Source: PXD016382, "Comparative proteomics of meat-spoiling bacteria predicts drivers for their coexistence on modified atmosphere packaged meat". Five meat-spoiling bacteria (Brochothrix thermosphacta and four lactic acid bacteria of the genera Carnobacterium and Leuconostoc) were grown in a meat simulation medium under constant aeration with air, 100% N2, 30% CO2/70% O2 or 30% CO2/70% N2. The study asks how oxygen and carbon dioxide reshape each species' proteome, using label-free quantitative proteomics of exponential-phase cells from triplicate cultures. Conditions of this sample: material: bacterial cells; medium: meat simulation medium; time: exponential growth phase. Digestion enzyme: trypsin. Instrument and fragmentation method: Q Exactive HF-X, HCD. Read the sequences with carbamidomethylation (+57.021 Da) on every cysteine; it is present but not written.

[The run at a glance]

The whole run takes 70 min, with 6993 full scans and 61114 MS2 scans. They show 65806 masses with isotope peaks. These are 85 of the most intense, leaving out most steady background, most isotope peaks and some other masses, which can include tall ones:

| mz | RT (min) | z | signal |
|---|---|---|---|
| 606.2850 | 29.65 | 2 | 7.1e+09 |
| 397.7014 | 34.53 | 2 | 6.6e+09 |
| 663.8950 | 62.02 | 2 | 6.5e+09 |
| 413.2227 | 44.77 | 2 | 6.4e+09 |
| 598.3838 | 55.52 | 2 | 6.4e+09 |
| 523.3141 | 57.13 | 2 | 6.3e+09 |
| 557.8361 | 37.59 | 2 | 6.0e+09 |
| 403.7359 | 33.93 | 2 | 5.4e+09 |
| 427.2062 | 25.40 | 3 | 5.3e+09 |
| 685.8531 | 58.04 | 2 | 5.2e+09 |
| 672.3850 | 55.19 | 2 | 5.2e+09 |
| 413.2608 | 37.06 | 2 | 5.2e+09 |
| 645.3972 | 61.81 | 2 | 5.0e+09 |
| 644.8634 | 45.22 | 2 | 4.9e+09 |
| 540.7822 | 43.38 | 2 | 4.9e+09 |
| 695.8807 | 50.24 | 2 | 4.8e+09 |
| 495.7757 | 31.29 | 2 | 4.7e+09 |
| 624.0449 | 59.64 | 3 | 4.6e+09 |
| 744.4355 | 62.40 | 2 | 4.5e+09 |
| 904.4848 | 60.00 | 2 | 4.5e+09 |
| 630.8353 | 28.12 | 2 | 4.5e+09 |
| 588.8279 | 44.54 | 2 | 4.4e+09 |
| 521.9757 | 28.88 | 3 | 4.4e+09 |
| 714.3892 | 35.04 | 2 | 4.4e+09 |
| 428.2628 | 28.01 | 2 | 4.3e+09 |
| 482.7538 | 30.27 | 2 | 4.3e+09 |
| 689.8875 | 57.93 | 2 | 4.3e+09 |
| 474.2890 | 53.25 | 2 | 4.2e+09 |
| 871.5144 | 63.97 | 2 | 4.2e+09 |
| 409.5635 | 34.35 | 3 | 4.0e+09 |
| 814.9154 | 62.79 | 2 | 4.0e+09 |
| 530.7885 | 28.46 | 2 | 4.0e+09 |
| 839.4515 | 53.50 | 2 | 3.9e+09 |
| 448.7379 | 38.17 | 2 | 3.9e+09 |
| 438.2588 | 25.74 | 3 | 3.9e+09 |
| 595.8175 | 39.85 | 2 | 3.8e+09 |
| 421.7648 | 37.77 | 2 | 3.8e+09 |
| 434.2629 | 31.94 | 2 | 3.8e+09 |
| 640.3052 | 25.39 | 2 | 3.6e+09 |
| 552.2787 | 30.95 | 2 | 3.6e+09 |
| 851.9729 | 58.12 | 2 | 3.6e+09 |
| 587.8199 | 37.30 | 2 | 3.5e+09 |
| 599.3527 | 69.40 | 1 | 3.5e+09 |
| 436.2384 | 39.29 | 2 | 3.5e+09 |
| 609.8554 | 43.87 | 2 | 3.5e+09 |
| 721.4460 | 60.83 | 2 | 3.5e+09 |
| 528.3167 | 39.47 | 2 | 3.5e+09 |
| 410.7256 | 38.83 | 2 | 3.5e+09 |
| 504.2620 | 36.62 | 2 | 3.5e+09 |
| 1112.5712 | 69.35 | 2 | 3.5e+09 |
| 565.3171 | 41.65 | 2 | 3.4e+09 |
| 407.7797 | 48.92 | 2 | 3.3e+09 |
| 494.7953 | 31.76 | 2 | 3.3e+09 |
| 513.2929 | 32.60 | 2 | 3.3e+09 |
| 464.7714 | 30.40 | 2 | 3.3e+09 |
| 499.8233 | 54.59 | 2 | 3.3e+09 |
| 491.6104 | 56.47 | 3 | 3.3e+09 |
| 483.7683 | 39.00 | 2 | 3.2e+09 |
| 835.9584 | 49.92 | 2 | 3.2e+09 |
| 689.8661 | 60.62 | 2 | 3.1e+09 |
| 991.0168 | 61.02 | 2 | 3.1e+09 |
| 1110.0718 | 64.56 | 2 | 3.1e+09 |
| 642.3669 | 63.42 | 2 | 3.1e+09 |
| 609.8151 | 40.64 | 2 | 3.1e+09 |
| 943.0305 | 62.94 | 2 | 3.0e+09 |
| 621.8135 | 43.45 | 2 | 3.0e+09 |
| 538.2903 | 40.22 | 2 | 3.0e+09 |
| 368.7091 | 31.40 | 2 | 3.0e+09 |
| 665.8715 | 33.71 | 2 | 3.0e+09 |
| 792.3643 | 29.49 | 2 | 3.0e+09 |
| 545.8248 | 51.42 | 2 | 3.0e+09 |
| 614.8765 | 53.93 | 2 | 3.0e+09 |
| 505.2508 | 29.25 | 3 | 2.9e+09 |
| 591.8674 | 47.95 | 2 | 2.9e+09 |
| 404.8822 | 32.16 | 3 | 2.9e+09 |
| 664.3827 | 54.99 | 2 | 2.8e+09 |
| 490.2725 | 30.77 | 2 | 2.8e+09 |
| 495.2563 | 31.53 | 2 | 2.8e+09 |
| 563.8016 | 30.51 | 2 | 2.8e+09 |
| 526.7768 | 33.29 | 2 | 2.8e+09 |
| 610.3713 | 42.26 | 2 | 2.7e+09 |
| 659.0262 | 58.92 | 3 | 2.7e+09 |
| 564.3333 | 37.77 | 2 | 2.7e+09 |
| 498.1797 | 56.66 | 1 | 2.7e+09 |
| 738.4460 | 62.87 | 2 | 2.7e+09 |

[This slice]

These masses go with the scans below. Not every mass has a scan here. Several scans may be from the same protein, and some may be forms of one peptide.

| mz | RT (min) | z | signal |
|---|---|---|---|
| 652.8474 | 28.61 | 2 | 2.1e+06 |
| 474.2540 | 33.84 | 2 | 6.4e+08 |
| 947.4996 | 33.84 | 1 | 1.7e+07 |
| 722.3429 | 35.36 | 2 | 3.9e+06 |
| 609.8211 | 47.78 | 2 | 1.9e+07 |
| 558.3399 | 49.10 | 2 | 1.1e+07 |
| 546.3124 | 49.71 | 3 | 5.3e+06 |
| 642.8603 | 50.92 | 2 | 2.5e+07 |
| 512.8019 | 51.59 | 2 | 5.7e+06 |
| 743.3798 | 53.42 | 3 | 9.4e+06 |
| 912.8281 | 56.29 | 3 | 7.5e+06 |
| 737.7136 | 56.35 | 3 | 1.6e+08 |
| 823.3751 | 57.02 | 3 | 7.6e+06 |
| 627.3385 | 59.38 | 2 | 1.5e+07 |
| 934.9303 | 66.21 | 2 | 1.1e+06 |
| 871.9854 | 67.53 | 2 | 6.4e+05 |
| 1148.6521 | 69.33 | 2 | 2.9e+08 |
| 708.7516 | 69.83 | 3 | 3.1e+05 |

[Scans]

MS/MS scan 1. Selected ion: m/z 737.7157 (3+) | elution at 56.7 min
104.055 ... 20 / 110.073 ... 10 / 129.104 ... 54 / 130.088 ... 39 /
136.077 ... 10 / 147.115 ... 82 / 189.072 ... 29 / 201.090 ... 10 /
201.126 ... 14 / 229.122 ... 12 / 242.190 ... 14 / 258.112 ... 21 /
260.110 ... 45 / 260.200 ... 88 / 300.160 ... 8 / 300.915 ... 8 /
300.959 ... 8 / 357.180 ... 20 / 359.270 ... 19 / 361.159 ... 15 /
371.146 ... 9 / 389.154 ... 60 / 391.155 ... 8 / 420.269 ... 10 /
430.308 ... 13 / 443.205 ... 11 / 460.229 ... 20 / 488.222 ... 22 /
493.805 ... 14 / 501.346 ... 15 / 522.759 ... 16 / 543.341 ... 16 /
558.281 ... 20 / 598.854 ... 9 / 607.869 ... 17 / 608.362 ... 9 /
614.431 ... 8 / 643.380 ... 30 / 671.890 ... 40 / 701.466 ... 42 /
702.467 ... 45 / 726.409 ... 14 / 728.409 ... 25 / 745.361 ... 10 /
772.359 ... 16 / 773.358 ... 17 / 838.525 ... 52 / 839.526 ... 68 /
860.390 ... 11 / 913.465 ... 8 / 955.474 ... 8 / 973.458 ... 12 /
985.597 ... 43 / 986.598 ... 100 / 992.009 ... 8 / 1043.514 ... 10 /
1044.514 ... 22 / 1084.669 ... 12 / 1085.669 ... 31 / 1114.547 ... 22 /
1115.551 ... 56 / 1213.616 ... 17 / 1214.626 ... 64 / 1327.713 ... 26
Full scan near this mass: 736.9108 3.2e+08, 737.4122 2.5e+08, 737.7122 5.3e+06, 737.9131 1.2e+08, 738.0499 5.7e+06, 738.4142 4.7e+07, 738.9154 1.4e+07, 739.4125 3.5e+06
Identified fragments: 104.055 is Imm-M, 110.073 is Imm-H, 136.077 is Imm-Y, 201.126 is a2, 229.122 is b2, 913.465 is y17²⁺
Sequence: VEGVYAMHGSLTSGVTELFGR as its M+1 isotope
Match confidence: about even
Source protein: Asp23/Gls24 family envelope stress response protein (MX635_06950, A0AAW8RB88), if the peptide is right

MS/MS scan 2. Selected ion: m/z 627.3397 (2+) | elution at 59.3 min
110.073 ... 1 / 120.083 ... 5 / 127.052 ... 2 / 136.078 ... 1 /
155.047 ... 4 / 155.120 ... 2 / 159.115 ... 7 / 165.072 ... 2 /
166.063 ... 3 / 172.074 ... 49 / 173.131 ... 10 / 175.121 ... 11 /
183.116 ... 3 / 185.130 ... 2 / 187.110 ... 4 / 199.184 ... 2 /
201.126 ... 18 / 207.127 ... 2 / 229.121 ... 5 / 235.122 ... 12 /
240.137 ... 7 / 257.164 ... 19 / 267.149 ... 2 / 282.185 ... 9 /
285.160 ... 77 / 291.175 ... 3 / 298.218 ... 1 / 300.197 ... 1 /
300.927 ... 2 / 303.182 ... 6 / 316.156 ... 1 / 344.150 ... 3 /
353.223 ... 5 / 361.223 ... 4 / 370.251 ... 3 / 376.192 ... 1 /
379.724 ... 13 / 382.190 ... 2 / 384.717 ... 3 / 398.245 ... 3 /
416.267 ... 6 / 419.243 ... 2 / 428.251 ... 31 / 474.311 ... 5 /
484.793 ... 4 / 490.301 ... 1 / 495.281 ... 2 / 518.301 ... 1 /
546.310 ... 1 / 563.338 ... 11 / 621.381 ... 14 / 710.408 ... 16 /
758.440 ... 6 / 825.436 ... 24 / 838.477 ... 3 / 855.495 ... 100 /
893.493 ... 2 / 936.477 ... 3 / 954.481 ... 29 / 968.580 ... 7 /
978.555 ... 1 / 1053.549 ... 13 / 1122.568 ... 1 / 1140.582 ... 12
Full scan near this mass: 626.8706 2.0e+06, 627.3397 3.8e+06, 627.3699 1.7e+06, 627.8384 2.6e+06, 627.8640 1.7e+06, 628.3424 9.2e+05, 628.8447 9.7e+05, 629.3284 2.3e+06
Identified fragments: 120.083 is Imm-F, 173.131 is a2, 175.121 is y1, 183.116 is b2-H2O, 201.126 is b2, 282.185 is b3-H2O, 300.197 is b3, 303.182 is y2, 316.156 is int. SVE, 344.150 is int. VED, 416.267 is y3, 546.310 is y4-NH3, 563.338 is y4, 710.408 is y5, 825.436 is y6, 936.477 is y7-H2O, 954.481 is y7, 1053.549 is y8, 1122.568 is y9-H2O, 1140.582 is y9
Sequence: LSVEDFFIQR
Match confidence: almost certain
Source protein: HTH araC/xylS-type domain-containing protein (CKN69_03295, A0A7Z8D2A5)

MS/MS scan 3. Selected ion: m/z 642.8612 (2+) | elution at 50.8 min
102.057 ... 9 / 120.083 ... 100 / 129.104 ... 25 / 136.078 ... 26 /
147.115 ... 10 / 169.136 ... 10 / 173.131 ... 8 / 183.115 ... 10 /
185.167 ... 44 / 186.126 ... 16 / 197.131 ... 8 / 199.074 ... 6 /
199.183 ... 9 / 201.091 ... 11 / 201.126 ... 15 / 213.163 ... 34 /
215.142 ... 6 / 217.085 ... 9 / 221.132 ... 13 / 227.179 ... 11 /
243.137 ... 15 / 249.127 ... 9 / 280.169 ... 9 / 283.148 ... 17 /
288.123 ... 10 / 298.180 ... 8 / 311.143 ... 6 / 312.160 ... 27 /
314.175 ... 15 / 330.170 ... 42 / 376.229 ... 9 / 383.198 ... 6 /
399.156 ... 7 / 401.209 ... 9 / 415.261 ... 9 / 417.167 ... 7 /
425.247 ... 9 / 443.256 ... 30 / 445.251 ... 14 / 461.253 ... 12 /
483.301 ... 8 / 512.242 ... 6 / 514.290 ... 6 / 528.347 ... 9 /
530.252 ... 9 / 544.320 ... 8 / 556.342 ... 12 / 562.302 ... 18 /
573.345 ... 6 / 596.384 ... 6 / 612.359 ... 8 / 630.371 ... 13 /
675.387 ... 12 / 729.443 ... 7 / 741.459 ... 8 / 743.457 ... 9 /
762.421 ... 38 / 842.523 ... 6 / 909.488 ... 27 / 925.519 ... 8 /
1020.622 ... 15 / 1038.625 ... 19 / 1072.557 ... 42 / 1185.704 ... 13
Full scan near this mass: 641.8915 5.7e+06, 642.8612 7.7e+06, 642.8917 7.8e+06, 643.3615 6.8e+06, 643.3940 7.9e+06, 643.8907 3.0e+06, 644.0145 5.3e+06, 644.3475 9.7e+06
Identified fragments: 120.083 is Imm-F, 136.078 is Imm-Y, 185.167 is a2, 213.163 is b2, 376.229 is b3, 461.253 is y4, 562.302 is y5, 675.387 is y6, 762.421 is y7, 909.488 is y8, 1072.557 is y9
Sequence: IVYFSLTGQTR
Match confidence: almost certain
Source protein: Class Ib ribonucleoside-diphosphate reductase assembly flavoprotein NrdI (nrdI, A0A2R7ZU20)

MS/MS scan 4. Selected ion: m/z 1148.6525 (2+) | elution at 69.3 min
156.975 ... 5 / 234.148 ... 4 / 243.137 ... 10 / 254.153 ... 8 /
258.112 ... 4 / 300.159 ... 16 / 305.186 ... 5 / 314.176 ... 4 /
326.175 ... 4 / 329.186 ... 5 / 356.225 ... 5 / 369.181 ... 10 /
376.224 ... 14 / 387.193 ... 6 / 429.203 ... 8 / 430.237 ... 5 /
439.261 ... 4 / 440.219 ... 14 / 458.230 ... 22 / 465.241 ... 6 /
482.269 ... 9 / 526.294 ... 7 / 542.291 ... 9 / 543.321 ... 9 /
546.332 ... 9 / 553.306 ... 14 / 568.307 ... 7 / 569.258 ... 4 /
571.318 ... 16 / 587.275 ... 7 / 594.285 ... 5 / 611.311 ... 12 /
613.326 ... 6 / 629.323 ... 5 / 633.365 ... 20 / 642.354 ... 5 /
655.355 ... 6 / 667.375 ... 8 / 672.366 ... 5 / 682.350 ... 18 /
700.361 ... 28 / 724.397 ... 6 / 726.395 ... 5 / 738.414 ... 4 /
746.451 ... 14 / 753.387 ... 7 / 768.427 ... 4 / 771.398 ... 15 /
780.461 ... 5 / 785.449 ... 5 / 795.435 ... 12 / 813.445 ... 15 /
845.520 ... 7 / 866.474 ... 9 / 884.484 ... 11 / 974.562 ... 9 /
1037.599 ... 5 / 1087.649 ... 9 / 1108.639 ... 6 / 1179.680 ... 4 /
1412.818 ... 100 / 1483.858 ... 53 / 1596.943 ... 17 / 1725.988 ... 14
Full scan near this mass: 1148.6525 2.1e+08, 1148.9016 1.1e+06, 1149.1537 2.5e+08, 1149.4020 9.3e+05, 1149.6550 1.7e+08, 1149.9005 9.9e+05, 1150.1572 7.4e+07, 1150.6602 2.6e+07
Identified fragments: 234.148 is y2, 243.137 is int. EI, 254.153 is b3-H2O, 300.159 is int. LGE, 305.186 is y3, 314.176 is int. EIA, 326.175 is int. PEV, 329.186 is b4, 356.225 is int. IEI, 376.224 is y4, 387.193 is int. SLGE, 429.203 is int. GEIE, 430.237 is a5, 439.261 is int. PEVI, 440.219 is b5-H2O, 458.230 is b5, 543.321 is a6, 546.332 is y6, 553.306 is b6-H2O, 568.307 is int. PEVIE, 571.318 is b6, 633.365 is y7, 667.375 is int. PEVIEV, 672.366 is a7, 682.350 is b7-H2O, 700.361 is b7, 746.451 is y8, 785.449 is a8, 795.435 is b8-H2O, 813.445 is b8, 845.520 is y9, 866.474 is b9-H2O, 884.484 is b9, 974.562 is y10, 1087.649 is y11, 1412.818 is y14, 1483.858 is y15, 1596.943 is y16, 1725.988 is y17
Sequence: ASLGEIEIAPEVIEVISGIAASK
Match confidence: almost certain
Source protein: Asp23/Gls24 family envelope stress response protein (MX635_06950, A0AAW8RB88)

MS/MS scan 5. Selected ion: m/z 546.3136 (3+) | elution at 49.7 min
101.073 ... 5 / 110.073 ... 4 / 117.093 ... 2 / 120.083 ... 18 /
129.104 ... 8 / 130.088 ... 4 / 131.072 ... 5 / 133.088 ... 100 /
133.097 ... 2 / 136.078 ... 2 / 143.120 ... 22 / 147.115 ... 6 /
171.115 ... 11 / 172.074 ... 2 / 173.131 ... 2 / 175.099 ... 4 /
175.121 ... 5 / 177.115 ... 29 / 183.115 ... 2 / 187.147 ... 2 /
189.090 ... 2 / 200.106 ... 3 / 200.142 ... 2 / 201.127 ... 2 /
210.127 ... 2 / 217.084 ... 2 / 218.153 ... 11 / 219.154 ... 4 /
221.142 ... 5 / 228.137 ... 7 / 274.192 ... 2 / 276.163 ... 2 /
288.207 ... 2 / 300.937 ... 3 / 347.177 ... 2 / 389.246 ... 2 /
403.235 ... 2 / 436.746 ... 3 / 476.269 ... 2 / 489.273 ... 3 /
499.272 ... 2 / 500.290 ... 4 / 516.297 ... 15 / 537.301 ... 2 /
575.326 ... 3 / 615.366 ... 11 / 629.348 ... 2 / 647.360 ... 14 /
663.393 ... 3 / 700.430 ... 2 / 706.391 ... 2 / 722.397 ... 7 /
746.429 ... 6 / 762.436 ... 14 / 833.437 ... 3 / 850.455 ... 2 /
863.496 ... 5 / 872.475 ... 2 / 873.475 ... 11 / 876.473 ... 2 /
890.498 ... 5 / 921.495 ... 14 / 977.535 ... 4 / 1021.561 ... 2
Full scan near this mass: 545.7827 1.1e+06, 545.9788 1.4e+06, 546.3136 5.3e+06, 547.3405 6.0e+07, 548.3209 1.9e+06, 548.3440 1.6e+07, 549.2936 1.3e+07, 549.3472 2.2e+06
Identified fragments: 101.073 is Imm-Q, 120.083 is Imm-F, 175.121 is y1, 274.192 is y2, 499.272 is y4-NH3, 500.290 is b6, 516.297 is y4, 615.366 is y5, 629.348 is b7-H2O, 647.360 is b7, 722.397 is b14-H2O²⁺, 746.429 is b8, 762.436 is y6, 873.475 is y7-NH3, 890.498 is y7, 1021.561 is b10
Sequence: KGTGVGFVQFVNQVR as its M+1 isotope
Match confidence: almost certain
Source protein: HTH araC/xylS-type domain-containing protein (CKN69_03295, A0A7Z8D2A5)

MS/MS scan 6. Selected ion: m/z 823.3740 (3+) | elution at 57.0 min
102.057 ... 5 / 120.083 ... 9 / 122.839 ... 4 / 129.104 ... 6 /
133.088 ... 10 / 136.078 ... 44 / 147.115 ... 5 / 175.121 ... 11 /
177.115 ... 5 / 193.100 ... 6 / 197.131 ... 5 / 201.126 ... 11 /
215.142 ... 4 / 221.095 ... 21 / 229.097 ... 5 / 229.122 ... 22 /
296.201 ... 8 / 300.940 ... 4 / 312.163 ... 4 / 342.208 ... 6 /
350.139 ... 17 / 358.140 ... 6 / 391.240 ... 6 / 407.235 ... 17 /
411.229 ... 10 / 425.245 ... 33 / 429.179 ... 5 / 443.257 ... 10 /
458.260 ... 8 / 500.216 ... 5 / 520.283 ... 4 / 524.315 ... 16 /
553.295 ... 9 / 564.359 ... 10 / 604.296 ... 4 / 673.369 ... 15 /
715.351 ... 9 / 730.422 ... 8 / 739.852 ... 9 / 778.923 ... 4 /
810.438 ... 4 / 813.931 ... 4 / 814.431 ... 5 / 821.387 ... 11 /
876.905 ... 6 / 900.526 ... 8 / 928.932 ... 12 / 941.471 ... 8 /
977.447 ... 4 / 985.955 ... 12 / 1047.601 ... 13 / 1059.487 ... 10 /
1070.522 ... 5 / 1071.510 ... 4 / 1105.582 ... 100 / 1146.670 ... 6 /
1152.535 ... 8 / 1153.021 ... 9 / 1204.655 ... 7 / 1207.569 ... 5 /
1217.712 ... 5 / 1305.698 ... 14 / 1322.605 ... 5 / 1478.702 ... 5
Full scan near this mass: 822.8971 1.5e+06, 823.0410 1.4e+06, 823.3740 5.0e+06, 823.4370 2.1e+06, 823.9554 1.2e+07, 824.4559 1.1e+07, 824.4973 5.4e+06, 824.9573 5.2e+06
Identified fragments: 102.057 is Imm-E, 120.083 is Imm-F, 136.078 is Imm-Y, 175.121 is y1, 193.100 is a2, 221.095 is b2, 350.139 is b3, 564.359 is y4, 604.296 is y9²⁺, 739.852 is y12²⁺, 821.387 is y13²⁺, 876.905 is y14-NH3²⁺, 928.932 is y15²⁺, 941.471 is y7, 977.447 is y16-NH3²⁺, 985.955 is y16²⁺, 1059.487 is y17²⁺, 1070.522 is y8, 1207.569 is y9, 1322.605 is y10, 1478.702 is y12
Sequence: YGEFNSQYGVDHEMMDYILR as its M+1 isotope
Match confidence: almost certain
Source protein: HTH araC/xylS-type domain-containing protein (CKN69_03295, A0A7Z8D2A5)

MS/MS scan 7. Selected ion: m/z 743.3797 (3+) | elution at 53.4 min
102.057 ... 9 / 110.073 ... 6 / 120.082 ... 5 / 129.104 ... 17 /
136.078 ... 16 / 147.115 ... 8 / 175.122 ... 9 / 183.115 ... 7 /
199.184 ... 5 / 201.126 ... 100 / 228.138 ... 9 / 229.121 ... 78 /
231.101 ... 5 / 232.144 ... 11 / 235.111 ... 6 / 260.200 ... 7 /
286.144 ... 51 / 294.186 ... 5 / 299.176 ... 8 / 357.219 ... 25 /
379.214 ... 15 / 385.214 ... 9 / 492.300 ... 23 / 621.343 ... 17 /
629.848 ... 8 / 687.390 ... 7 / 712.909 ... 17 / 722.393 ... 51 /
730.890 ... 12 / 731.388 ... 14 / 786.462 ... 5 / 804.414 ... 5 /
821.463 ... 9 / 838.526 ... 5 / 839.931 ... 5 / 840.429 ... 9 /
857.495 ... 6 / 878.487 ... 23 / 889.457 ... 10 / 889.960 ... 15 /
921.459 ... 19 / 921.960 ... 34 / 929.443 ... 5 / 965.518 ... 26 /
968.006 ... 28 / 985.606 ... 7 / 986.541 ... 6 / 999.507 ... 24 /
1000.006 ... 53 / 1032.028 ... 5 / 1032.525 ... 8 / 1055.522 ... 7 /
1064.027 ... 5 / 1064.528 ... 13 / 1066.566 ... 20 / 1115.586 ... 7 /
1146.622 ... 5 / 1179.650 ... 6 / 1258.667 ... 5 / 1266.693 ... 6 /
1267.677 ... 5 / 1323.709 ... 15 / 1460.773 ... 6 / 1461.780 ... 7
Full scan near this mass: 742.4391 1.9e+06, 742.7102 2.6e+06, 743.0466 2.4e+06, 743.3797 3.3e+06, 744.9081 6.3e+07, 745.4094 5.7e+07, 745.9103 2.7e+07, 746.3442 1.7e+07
Identified fragments: 102.057 is Imm-E, 110.073 is Imm-H, 120.082 is Imm-F, 136.078 is Imm-Y, 175.122 is y1, 201.126 is a2, 229.121 is b2, 231.101 is int. TE, 232.144 is y2, 235.111 is int. YA, 286.144 is b3, 357.219 is a4, 379.214 is y3, 385.214 is b4, 492.300 is y4, 621.343 is y5, 722.393 is y6, 730.890 is y14²⁺, 731.388 is y14²⁺ M+1, 804.414 is y15²⁺, 821.463 is y7, 839.931 is y16²⁺, 840.429 is y16²⁺ M+1, 878.487 is y8, 889.457 is y17-CH4SO²⁺, 889.960 is y17-CH4SO²⁺ M+1, 921.459 is y17²⁺, 921.960 is y17²⁺ M+1, 965.518 is y9, 999.507 is y19²⁺, 1000.006 is y19²⁺ M+1, 1032.028 is y20-CH4SO²⁺, 1032.525 is y20-CH4SO²⁺ M+1, 1055.522 is y20-NH3²⁺, 1064.027 is y20²⁺, 1064.528 is y20²⁺ M+1, 1066.566 is y10, 1179.650 is y11, 1266.693 is y12, 1323.709 is y13, 1460.773 is y14, 1461.780 is y14 M+1
Sequence: VEGVYAM[+15.9949]HGSLTSGVTELFGR as its M+2 isotope
Match confidence: almost certain
Source protein: Asp23/Gls24 family envelope stress response protein (MX635_06950, A0AAW8RB88)

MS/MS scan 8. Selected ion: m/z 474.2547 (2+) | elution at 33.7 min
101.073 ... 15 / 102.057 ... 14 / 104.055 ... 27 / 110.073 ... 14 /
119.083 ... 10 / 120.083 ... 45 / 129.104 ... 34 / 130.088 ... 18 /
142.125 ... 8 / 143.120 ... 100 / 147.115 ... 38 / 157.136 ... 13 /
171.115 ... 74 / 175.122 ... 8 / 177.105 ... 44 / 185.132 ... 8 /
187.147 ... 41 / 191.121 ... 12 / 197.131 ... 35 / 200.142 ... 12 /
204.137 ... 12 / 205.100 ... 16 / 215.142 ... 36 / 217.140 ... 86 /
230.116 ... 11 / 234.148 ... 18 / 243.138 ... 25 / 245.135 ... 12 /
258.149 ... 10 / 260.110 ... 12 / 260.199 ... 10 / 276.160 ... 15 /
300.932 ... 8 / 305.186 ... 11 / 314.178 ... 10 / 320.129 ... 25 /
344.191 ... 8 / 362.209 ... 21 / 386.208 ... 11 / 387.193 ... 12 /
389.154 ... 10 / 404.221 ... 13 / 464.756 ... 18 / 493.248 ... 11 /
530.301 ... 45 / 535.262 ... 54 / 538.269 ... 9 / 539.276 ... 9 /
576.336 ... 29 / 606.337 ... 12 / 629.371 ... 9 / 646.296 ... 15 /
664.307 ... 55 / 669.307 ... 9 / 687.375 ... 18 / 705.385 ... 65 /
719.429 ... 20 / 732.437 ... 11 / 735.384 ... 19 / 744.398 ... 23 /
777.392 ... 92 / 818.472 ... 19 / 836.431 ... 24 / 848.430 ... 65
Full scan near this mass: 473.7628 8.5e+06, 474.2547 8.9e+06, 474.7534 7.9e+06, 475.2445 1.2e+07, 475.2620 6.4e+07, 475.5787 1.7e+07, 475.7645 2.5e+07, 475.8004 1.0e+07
Identified fragments: 101.073 is Imm-Q, 102.057 is Imm-E, 104.055 is Imm-M, 129.104 is y1-H2O, 130.088 is y1-NH3, 143.120 is a2, 147.115 is y1, 171.115 is b2, 258.149 is y2-H2O, 276.160 is y2, 314.178 is int. ALE, 386.208 is y3-H2O, 387.193 is y3-NH3, 389.154 is int. EMQ, 404.221 is y3, 535.262 is y4, 646.296 is y5-H2O, 664.307 is y5, 777.392 is y6, 848.430 is y7
Sequence: VALEMQEK
Match confidence: almost certain
Source protein: Asp23/Gls24 family envelope stress response protein (MX635_06950, A0AAW8RB88)

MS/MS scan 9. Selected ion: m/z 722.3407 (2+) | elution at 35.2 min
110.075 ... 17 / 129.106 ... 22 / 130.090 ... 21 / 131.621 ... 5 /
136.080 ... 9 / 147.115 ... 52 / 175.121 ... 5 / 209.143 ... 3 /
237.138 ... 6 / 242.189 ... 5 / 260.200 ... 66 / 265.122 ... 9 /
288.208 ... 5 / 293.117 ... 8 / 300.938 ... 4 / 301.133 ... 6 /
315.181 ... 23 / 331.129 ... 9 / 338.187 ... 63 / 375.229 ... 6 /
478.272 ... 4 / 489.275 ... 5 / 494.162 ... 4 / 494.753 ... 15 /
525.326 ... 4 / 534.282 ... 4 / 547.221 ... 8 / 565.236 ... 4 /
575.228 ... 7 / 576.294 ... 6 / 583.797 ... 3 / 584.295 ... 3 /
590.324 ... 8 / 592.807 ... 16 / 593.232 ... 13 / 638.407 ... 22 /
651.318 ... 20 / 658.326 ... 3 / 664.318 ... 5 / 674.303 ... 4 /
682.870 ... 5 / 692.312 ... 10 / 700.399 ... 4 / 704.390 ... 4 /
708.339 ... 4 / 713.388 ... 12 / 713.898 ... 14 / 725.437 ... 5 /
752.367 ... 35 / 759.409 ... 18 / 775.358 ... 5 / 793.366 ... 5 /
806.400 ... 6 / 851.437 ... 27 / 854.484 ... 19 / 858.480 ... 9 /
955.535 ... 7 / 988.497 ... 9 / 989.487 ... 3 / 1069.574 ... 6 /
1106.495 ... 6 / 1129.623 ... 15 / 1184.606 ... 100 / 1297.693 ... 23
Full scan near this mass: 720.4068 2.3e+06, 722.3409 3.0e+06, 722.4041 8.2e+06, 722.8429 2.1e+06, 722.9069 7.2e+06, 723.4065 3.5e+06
Identified fragments: 110.075 is Imm-H, 136.080 is Imm-Y, 175.121 is y1, 265.122 is a2, 293.117 is b2, 338.187 is y2, 494.753 is y8²⁺, 575.228 is b4-H2O, 651.318 is y5, 664.318 is a5, 674.303 is b5-H2O, 692.312 is b5, 752.367 is y6, 775.358 is b6-H2O, 793.366 is b6, 851.437 is y7, 988.497 is y8, 1106.495 is b9
Sequence: EYYHVTPTDYR
Match confidence: almost certain
Source protein: HTH araC/xylS-type domain-containing protein (CKN69_03295, A0A7Z8D2A5)
Likely interfering peptide: GTRPLISETNDIK (2+, m/z 722.40): 147.115 is y1, 260.200 is y2, 315.181 is b3, 375.229 is y3, 489.275 is y4, 590.324 is y5, 638.407 is b6, 725.437 is b7, 806.400 is y7, 854.484 is b8, 955.535 is b9, 1069.574 is b10, 1129.623 is y10, 1184.606 is b11, 1297.693 is b12

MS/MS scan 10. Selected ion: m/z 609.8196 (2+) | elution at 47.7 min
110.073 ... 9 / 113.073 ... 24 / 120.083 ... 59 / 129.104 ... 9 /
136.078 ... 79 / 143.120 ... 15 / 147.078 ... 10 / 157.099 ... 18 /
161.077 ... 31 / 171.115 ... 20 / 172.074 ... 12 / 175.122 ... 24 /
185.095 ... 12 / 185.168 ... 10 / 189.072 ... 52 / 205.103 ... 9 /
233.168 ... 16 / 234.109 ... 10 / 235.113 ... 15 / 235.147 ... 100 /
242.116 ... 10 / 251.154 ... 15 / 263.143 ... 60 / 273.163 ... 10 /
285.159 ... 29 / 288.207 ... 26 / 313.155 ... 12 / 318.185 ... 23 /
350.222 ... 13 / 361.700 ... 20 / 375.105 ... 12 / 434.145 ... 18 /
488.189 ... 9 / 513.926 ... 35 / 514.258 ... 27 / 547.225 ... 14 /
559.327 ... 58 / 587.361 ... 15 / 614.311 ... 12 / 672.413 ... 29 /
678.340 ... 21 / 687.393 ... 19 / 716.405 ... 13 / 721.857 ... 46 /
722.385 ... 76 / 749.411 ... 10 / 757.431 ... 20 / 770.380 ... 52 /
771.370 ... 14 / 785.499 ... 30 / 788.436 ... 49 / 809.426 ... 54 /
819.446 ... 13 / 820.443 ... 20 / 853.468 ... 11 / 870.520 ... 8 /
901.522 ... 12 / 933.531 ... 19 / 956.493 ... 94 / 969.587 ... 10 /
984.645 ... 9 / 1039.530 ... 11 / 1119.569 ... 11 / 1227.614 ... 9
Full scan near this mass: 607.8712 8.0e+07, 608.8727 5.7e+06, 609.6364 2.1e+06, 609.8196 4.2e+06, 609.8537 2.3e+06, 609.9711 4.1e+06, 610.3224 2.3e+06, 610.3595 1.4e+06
Identified fragments: 120.083 is Imm-F, 136.078 is Imm-Y, 175.122 is y1, 235.147 is a2, 263.143 is b2, 361.700 is y6²⁺, 722.385 is y6, 809.426 is y7, 956.493 is y8, 1119.569 is y9
Sequence: VYFSPSYLSR
Match confidence: almost certain
Source protein: HTH araC/xylS-type domain-containing protein (CKN69_03295, A0A7Z8D2A5)
Likely interfering peptide: GMVPSGASTGEHEAVELR (3+, m/z 609.64): 189.072 is b2, 288.207 is y2, 587.361 is y5, 716.405 is y6, 853.468 is y7, 1039.530 is y9, 1227.614 is y11

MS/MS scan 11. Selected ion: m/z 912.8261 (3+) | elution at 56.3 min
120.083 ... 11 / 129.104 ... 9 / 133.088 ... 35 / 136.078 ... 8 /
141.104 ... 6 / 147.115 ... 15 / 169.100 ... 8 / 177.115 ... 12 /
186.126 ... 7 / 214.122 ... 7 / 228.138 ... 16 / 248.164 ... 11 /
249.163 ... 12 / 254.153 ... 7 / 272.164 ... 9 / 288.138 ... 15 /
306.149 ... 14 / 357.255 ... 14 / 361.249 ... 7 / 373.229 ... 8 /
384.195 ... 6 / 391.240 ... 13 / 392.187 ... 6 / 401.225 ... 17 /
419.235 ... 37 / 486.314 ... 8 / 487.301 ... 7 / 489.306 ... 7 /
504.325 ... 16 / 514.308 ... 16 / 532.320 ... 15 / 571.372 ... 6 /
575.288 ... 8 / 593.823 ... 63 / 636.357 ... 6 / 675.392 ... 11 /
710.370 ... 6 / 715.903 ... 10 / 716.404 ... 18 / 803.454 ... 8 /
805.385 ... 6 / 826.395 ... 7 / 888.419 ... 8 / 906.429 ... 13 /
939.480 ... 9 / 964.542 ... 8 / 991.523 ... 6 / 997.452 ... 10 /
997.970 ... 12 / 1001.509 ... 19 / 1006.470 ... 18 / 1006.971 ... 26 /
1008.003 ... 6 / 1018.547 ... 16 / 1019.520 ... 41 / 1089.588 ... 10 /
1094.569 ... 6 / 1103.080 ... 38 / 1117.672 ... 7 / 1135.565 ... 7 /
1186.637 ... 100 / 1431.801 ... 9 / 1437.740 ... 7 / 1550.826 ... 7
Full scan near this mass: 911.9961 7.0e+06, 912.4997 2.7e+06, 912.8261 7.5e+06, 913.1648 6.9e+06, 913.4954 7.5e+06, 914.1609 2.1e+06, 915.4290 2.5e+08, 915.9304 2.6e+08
Identified fragments: 120.083 is Imm-F, 129.104 is y1-H2O, 141.104 is int. PA-CO, 147.115 is y1, 169.100 is int. PA, 248.164 is y2, 254.153 is b3-H2O, 272.164 is b3, 288.138 is int. GTF-H2O, 306.149 is int. GTF, 361.249 is y3, 384.195 is int. PASQ, 391.240 is a4, 401.225 is b4-H2O, 419.235 is b4, 489.306 is y4, 504.325 is a5, 514.308 is b5-H2O, 532.320 is b5, 575.288 is int. PFSDK, 593.823 is y10²⁺, 675.392 is y5, 710.370 is b13-H2O²⁺, 803.454 is y6, 1018.547 is y8, 1089.588 is y9, 1094.569 is y19-NH3²⁺, 1103.080 is y19²⁺, 1186.637 is y10, 1437.740 is b13, 1550.826 is b14
Sequence: IGTFLPFSDKTETIPASQQWQITK
Match confidence: almost certain
Source protein: HTH araC/xylS-type domain-containing protein (CKN69_03295, A0A7Z8D2A5)

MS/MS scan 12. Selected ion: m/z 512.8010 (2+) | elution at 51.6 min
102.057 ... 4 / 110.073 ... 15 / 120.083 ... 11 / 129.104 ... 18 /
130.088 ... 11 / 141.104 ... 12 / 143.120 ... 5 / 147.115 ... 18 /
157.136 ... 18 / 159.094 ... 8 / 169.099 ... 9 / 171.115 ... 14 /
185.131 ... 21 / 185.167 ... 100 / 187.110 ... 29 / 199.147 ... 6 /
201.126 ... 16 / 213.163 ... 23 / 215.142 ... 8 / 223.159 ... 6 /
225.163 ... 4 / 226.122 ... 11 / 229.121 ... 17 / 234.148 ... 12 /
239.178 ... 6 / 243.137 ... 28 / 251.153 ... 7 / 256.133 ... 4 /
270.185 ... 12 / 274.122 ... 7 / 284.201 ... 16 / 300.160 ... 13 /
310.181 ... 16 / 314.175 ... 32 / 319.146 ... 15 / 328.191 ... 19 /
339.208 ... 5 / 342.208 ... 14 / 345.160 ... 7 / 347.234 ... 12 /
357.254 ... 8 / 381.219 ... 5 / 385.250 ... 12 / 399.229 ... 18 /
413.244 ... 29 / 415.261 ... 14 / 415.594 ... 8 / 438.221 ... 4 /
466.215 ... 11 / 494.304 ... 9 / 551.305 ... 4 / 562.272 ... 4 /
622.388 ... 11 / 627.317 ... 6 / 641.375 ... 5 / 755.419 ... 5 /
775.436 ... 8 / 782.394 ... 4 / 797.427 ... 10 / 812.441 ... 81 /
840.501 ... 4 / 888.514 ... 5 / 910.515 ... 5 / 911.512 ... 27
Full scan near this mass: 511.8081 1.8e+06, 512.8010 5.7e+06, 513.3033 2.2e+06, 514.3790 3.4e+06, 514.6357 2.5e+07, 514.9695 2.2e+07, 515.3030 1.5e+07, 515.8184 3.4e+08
Identified fragments: 120.083 is Imm-F, 129.104 is y1-H2O, 130.088 is y1-NH3, 147.115 is y1, 185.167 is a2, 213.163 is b2, 234.148 is y2, 270.185 is b3, 319.146 is int. GNF, 347.234 is y3, 466.215 is int. GNFF, 494.304 is y4, 641.375 is y5, 755.419 is y6, 812.441 is y7, 911.512 is y8
Sequence: IVGNFFLSK
Match confidence: almost certain
Source protein: HTH araC/xylS-type domain-containing protein (CKN69_03295, A0A7Z8D2A5)

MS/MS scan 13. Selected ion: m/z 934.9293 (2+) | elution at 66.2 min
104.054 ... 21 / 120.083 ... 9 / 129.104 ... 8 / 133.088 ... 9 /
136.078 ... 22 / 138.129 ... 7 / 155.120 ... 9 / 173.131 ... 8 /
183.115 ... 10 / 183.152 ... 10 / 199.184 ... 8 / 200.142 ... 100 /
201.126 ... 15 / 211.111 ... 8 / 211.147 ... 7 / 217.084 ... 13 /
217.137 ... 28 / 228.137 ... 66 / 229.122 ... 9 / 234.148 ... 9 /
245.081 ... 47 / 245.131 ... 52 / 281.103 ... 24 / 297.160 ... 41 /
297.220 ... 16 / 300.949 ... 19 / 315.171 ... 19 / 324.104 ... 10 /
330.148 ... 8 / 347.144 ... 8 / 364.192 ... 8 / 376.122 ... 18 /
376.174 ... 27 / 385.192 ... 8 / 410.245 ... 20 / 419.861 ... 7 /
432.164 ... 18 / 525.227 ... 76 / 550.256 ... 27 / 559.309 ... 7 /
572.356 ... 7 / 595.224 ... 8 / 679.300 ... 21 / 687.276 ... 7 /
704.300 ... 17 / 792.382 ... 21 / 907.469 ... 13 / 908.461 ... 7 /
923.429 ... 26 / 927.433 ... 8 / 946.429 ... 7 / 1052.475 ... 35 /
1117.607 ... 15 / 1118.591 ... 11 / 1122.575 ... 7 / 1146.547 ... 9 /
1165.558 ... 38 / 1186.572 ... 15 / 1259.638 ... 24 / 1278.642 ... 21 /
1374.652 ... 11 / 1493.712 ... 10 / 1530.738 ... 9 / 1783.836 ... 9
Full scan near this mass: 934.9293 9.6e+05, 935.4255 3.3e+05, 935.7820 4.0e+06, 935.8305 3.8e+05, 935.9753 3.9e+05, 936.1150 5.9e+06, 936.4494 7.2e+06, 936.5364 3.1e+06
Identified fragments: 104.054 is Imm-M, 129.104 is y1-H2O, 217.084 is a2, 234.148 is y2, 245.081 is b2, 347.144 is int. MSQ, 376.122 is b3, 550.256 is y5, 679.300 is y6, 687.276 is b6-NH3, 704.300 is b6, 792.382 is y7, 923.429 is y8, 946.429 is b8, 1052.475 is y9, 1165.558 is y10, 1278.642 is y11, 1493.712 is y13
Sequence: DEMSQLLEMLESNDSK
Match confidence: almost certain
Source protein: Prephenate dehydrogenase (CKN69_05000, A0A7Z8D0A8)

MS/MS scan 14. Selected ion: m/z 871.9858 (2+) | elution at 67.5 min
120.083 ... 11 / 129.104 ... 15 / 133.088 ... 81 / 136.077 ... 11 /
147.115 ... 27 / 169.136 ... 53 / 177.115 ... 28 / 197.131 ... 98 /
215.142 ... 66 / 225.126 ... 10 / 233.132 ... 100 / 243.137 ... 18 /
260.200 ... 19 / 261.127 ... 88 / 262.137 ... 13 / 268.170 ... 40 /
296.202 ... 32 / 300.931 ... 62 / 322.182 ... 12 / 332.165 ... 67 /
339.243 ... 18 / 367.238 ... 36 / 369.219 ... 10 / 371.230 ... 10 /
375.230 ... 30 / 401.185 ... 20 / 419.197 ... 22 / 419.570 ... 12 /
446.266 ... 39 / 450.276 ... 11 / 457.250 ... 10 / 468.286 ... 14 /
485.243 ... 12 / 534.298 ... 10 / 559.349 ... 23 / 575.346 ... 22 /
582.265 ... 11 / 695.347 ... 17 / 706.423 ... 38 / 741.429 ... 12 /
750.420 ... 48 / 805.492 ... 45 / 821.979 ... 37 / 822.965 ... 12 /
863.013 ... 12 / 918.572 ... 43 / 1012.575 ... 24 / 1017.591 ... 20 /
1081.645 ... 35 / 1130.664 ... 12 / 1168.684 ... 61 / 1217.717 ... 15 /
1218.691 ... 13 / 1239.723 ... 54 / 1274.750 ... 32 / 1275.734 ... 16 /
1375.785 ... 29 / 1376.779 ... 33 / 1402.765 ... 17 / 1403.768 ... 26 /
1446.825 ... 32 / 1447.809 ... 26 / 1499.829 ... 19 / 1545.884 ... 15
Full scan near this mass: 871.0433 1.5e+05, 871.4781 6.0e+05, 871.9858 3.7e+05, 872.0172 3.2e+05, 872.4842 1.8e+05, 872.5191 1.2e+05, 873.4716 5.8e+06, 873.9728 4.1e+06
Identified fragments: 120.083 is Imm-F, 129.104 is y1-H2O, 136.077 is Imm-Y, 147.115 is y1, 215.142 is a2, 225.126 is b2-H2O, 243.137 is b2, 260.200 is y2, 322.182 is b3-H2O, 332.165 is int. PYA, 371.230 is y3-H2O, 419.197 is int. PYAS, 446.266 is y4, 485.243 is b4-H2O, 559.349 is y5, 582.265 is int. PYASY, 695.347 is int. PYASYI, 706.423 is y6, 750.420 is y13²⁺, 805.492 is y7, 918.572 is y8, 1081.645 is y9, 1168.684 is y10, 1239.723 is y11, 1402.765 is y12, 1403.768 is y12 M+1, 1499.829 is y13
Sequence: ELPYASYIVFIGELK as its M+1 isotope
Match confidence: almost certain
Source protein: HTH araC/xylS-type domain-containing protein (CKN69_03295, A0A7Z8D2A5)

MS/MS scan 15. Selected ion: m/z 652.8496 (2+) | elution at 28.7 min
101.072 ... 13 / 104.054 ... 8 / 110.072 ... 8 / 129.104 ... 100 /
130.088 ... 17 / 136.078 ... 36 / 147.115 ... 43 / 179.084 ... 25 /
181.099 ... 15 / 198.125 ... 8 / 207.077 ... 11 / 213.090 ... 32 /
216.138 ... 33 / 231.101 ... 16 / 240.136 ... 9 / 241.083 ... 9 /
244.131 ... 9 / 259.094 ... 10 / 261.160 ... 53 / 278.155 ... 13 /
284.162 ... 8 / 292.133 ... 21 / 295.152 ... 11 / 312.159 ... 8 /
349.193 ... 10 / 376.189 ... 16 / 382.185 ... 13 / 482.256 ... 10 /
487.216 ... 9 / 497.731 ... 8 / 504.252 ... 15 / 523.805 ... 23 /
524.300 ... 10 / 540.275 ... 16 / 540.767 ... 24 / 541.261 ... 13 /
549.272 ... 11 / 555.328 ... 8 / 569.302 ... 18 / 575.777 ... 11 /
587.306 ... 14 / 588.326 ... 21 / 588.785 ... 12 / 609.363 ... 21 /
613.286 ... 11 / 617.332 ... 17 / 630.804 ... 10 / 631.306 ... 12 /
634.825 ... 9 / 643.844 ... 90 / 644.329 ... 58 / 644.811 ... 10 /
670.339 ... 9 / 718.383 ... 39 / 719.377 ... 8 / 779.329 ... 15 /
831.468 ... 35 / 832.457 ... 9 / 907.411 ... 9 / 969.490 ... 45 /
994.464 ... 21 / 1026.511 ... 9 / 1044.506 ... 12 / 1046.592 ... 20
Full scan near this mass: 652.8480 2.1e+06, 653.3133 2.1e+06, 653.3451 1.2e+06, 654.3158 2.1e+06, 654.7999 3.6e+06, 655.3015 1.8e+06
Identified fragments: 101.072 is Imm-Q, 129.104 is y1-H2O, 130.088 is y1-NH3, 147.115 is y1, 198.125 is int. SK-H2O, 216.138 is int. SK, 231.101 is a2, 241.083 is b2-H2O, 244.131 is y2-NH3, 259.094 is b2, 261.160 is y2, 376.189 is y3, 487.216 is y4-NH3, 504.252 is y4, 523.805 is y9²⁺, 569.302 is b5-H2O, 587.306 is b5, 588.326 is y10²⁺, 617.332 is y5, 643.844 is precursor-H2O²⁺, 644.329 is precursor-NH3²⁺, 670.339 is b6-H2O, 718.383 is y6, 831.468 is y7, 1026.511 is b9-H2O, 1046.592 is y9
Sequence: EESKLTLQDNK
Match confidence: almost certain
Source protein: Asp23/Gls24 family envelope stress response protein (MX635_06950, A0AAW8RB88)

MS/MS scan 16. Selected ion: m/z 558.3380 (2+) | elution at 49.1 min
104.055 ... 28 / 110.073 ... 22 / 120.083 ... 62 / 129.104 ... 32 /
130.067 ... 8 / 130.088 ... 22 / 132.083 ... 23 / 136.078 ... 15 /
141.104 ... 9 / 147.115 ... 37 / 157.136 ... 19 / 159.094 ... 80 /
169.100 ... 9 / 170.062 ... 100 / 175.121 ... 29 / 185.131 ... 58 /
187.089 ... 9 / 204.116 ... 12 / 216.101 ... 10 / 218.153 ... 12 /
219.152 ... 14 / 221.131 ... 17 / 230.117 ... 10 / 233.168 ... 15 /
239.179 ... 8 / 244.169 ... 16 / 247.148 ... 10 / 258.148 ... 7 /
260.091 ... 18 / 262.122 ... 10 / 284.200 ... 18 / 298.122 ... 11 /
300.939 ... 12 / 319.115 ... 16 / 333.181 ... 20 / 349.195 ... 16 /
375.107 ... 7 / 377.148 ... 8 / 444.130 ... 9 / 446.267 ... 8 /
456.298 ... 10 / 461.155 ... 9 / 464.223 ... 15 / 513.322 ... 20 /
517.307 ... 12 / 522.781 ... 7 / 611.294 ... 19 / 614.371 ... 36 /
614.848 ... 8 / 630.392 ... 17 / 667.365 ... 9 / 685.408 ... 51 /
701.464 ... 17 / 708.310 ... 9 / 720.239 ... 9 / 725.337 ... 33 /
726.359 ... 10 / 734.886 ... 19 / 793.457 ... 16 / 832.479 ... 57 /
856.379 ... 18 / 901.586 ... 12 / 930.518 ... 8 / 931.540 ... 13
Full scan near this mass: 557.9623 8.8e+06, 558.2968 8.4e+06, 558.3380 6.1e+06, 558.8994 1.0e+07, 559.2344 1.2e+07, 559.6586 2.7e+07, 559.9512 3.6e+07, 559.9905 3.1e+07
Identified fragments: 120.083 is Imm-F, 157.136 is a2, 175.121 is y1, 185.131 is b2, 230.117 is int. ATG, 284.200 is b3, 456.298 is y4, 513.322 is y5, 614.371 is y6, 685.408 is y7, 832.479 is y8, 931.540 is y9
Sequence: LAVFATGPAIR
Match confidence: almost certain
Source protein: Aquaporin (CKN69_02150, A0A2R8A204)

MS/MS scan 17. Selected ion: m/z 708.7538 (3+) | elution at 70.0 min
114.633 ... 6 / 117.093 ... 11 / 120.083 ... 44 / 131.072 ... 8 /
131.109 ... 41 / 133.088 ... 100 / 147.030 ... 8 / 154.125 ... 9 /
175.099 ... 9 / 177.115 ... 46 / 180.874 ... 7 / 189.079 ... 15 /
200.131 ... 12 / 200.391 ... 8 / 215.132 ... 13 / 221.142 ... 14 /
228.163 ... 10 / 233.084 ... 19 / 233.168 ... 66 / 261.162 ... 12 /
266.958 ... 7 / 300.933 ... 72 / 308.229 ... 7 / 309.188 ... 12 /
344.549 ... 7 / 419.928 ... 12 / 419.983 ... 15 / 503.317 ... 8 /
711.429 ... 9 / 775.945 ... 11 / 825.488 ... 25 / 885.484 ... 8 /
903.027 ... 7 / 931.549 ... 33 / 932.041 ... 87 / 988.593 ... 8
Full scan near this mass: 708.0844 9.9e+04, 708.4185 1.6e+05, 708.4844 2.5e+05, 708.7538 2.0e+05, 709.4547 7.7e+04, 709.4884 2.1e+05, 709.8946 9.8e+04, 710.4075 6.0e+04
Identified fragments: no assignments
Sequence: unassigned

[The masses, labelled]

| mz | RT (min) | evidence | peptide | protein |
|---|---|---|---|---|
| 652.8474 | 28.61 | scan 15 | EESKLTLQDNK | Asp23/Gls24 family envelope stress response protein (A0AAW8RB88) |
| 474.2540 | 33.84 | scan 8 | VALEMQEK | Asp23/Gls24 family envelope stress response protein (A0AAW8RB88) |
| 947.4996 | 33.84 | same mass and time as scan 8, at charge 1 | VALEMQEK | Asp23/Gls24 family envelope stress response protein (A0AAW8RB88) |
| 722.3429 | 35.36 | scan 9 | EYYHVTPTDYR | HTH araC/xylS-type domain-containing protein (A0A7Z8D2A5) |
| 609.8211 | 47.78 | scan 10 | VYFSPSYLSR | HTH araC/xylS-type domain-containing protein (A0A7Z8D2A5) |
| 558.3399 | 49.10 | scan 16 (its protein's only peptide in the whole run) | LAVFATGPAIR | Aquaporin (A0A2R8A204) (rests on one peptide) |
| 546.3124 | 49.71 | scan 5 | KGTGVGFVQFVNQVR as its M+1 isotope | HTH araC/xylS-type domain-containing protein (A0A7Z8D2A5) |
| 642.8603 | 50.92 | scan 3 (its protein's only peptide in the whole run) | IVYFSLTGQTR | nrdI (rests on one peptide) |
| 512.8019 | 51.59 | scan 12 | IVGNFFLSK | HTH araC/xylS-type domain-containing protein (A0A7Z8D2A5) |
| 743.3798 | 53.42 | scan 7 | VEGVYAM[+15.9949]HGSLTSGVTELFGR as its M+2 isotope | Asp23/Gls24 family envelope stress response protein (A0AAW8RB88) |
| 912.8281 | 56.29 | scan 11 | IGTFLPFSDKTETIPASQQWQITK | HTH araC/xylS-type domain-containing protein (A0A7Z8D2A5) |
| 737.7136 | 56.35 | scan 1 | VEGVYAMHGSLTSGVTELFGR as its M+1 isotope (only a guess) | Asp23/Gls24 family envelope stress response protein (A0AAW8RB88), if the peptide is right |
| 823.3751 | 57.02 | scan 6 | YGEFNSQYGVDHEMMDYILR as its M+1 isotope | HTH araC/xylS-type domain-containing protein (A0A7Z8D2A5) |
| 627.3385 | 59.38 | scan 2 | LSVEDFFIQR | HTH araC/xylS-type domain-containing protein (A0A7Z8D2A5) |
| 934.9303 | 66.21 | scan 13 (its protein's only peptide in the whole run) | DEMSQLLEMLESNDSK | Prephenate dehydrogenase (A0A7Z8D0A8) (rests on one peptide) |
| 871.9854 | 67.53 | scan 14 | ELPYASYIVFIGELK as its M+1 isotope | HTH araC/xylS-type domain-containing protein (A0A7Z8D2A5) |
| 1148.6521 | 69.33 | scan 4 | ASLGEIEIAPEVIEVISGIAASK | Asp23/Gls24 family envelope stress response protein (A0AAW8RB88) |
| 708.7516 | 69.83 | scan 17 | unknown | - |

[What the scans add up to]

- Scans 2, 5, 6, 9, 10, 11, 12 and 14: 8 peptides of HTH araC/xylS-type domain-containing protein (CKN69_03295, A0A7Z8D2A5). These scans cover residues 76-84, 189-198, 202-216, 252-262, 325-339, 482-505, 677-686 and 721-740 of its 779 residues.
- Scans 4, 7, 8 and 15: 4 peptides of Asp23/Gls24 family envelope stress response protein (MX635_06950, A0AAW8RB88). These scans cover residues 3-57 and 90-97 of its 141 residues. Scan 1 may belong here too.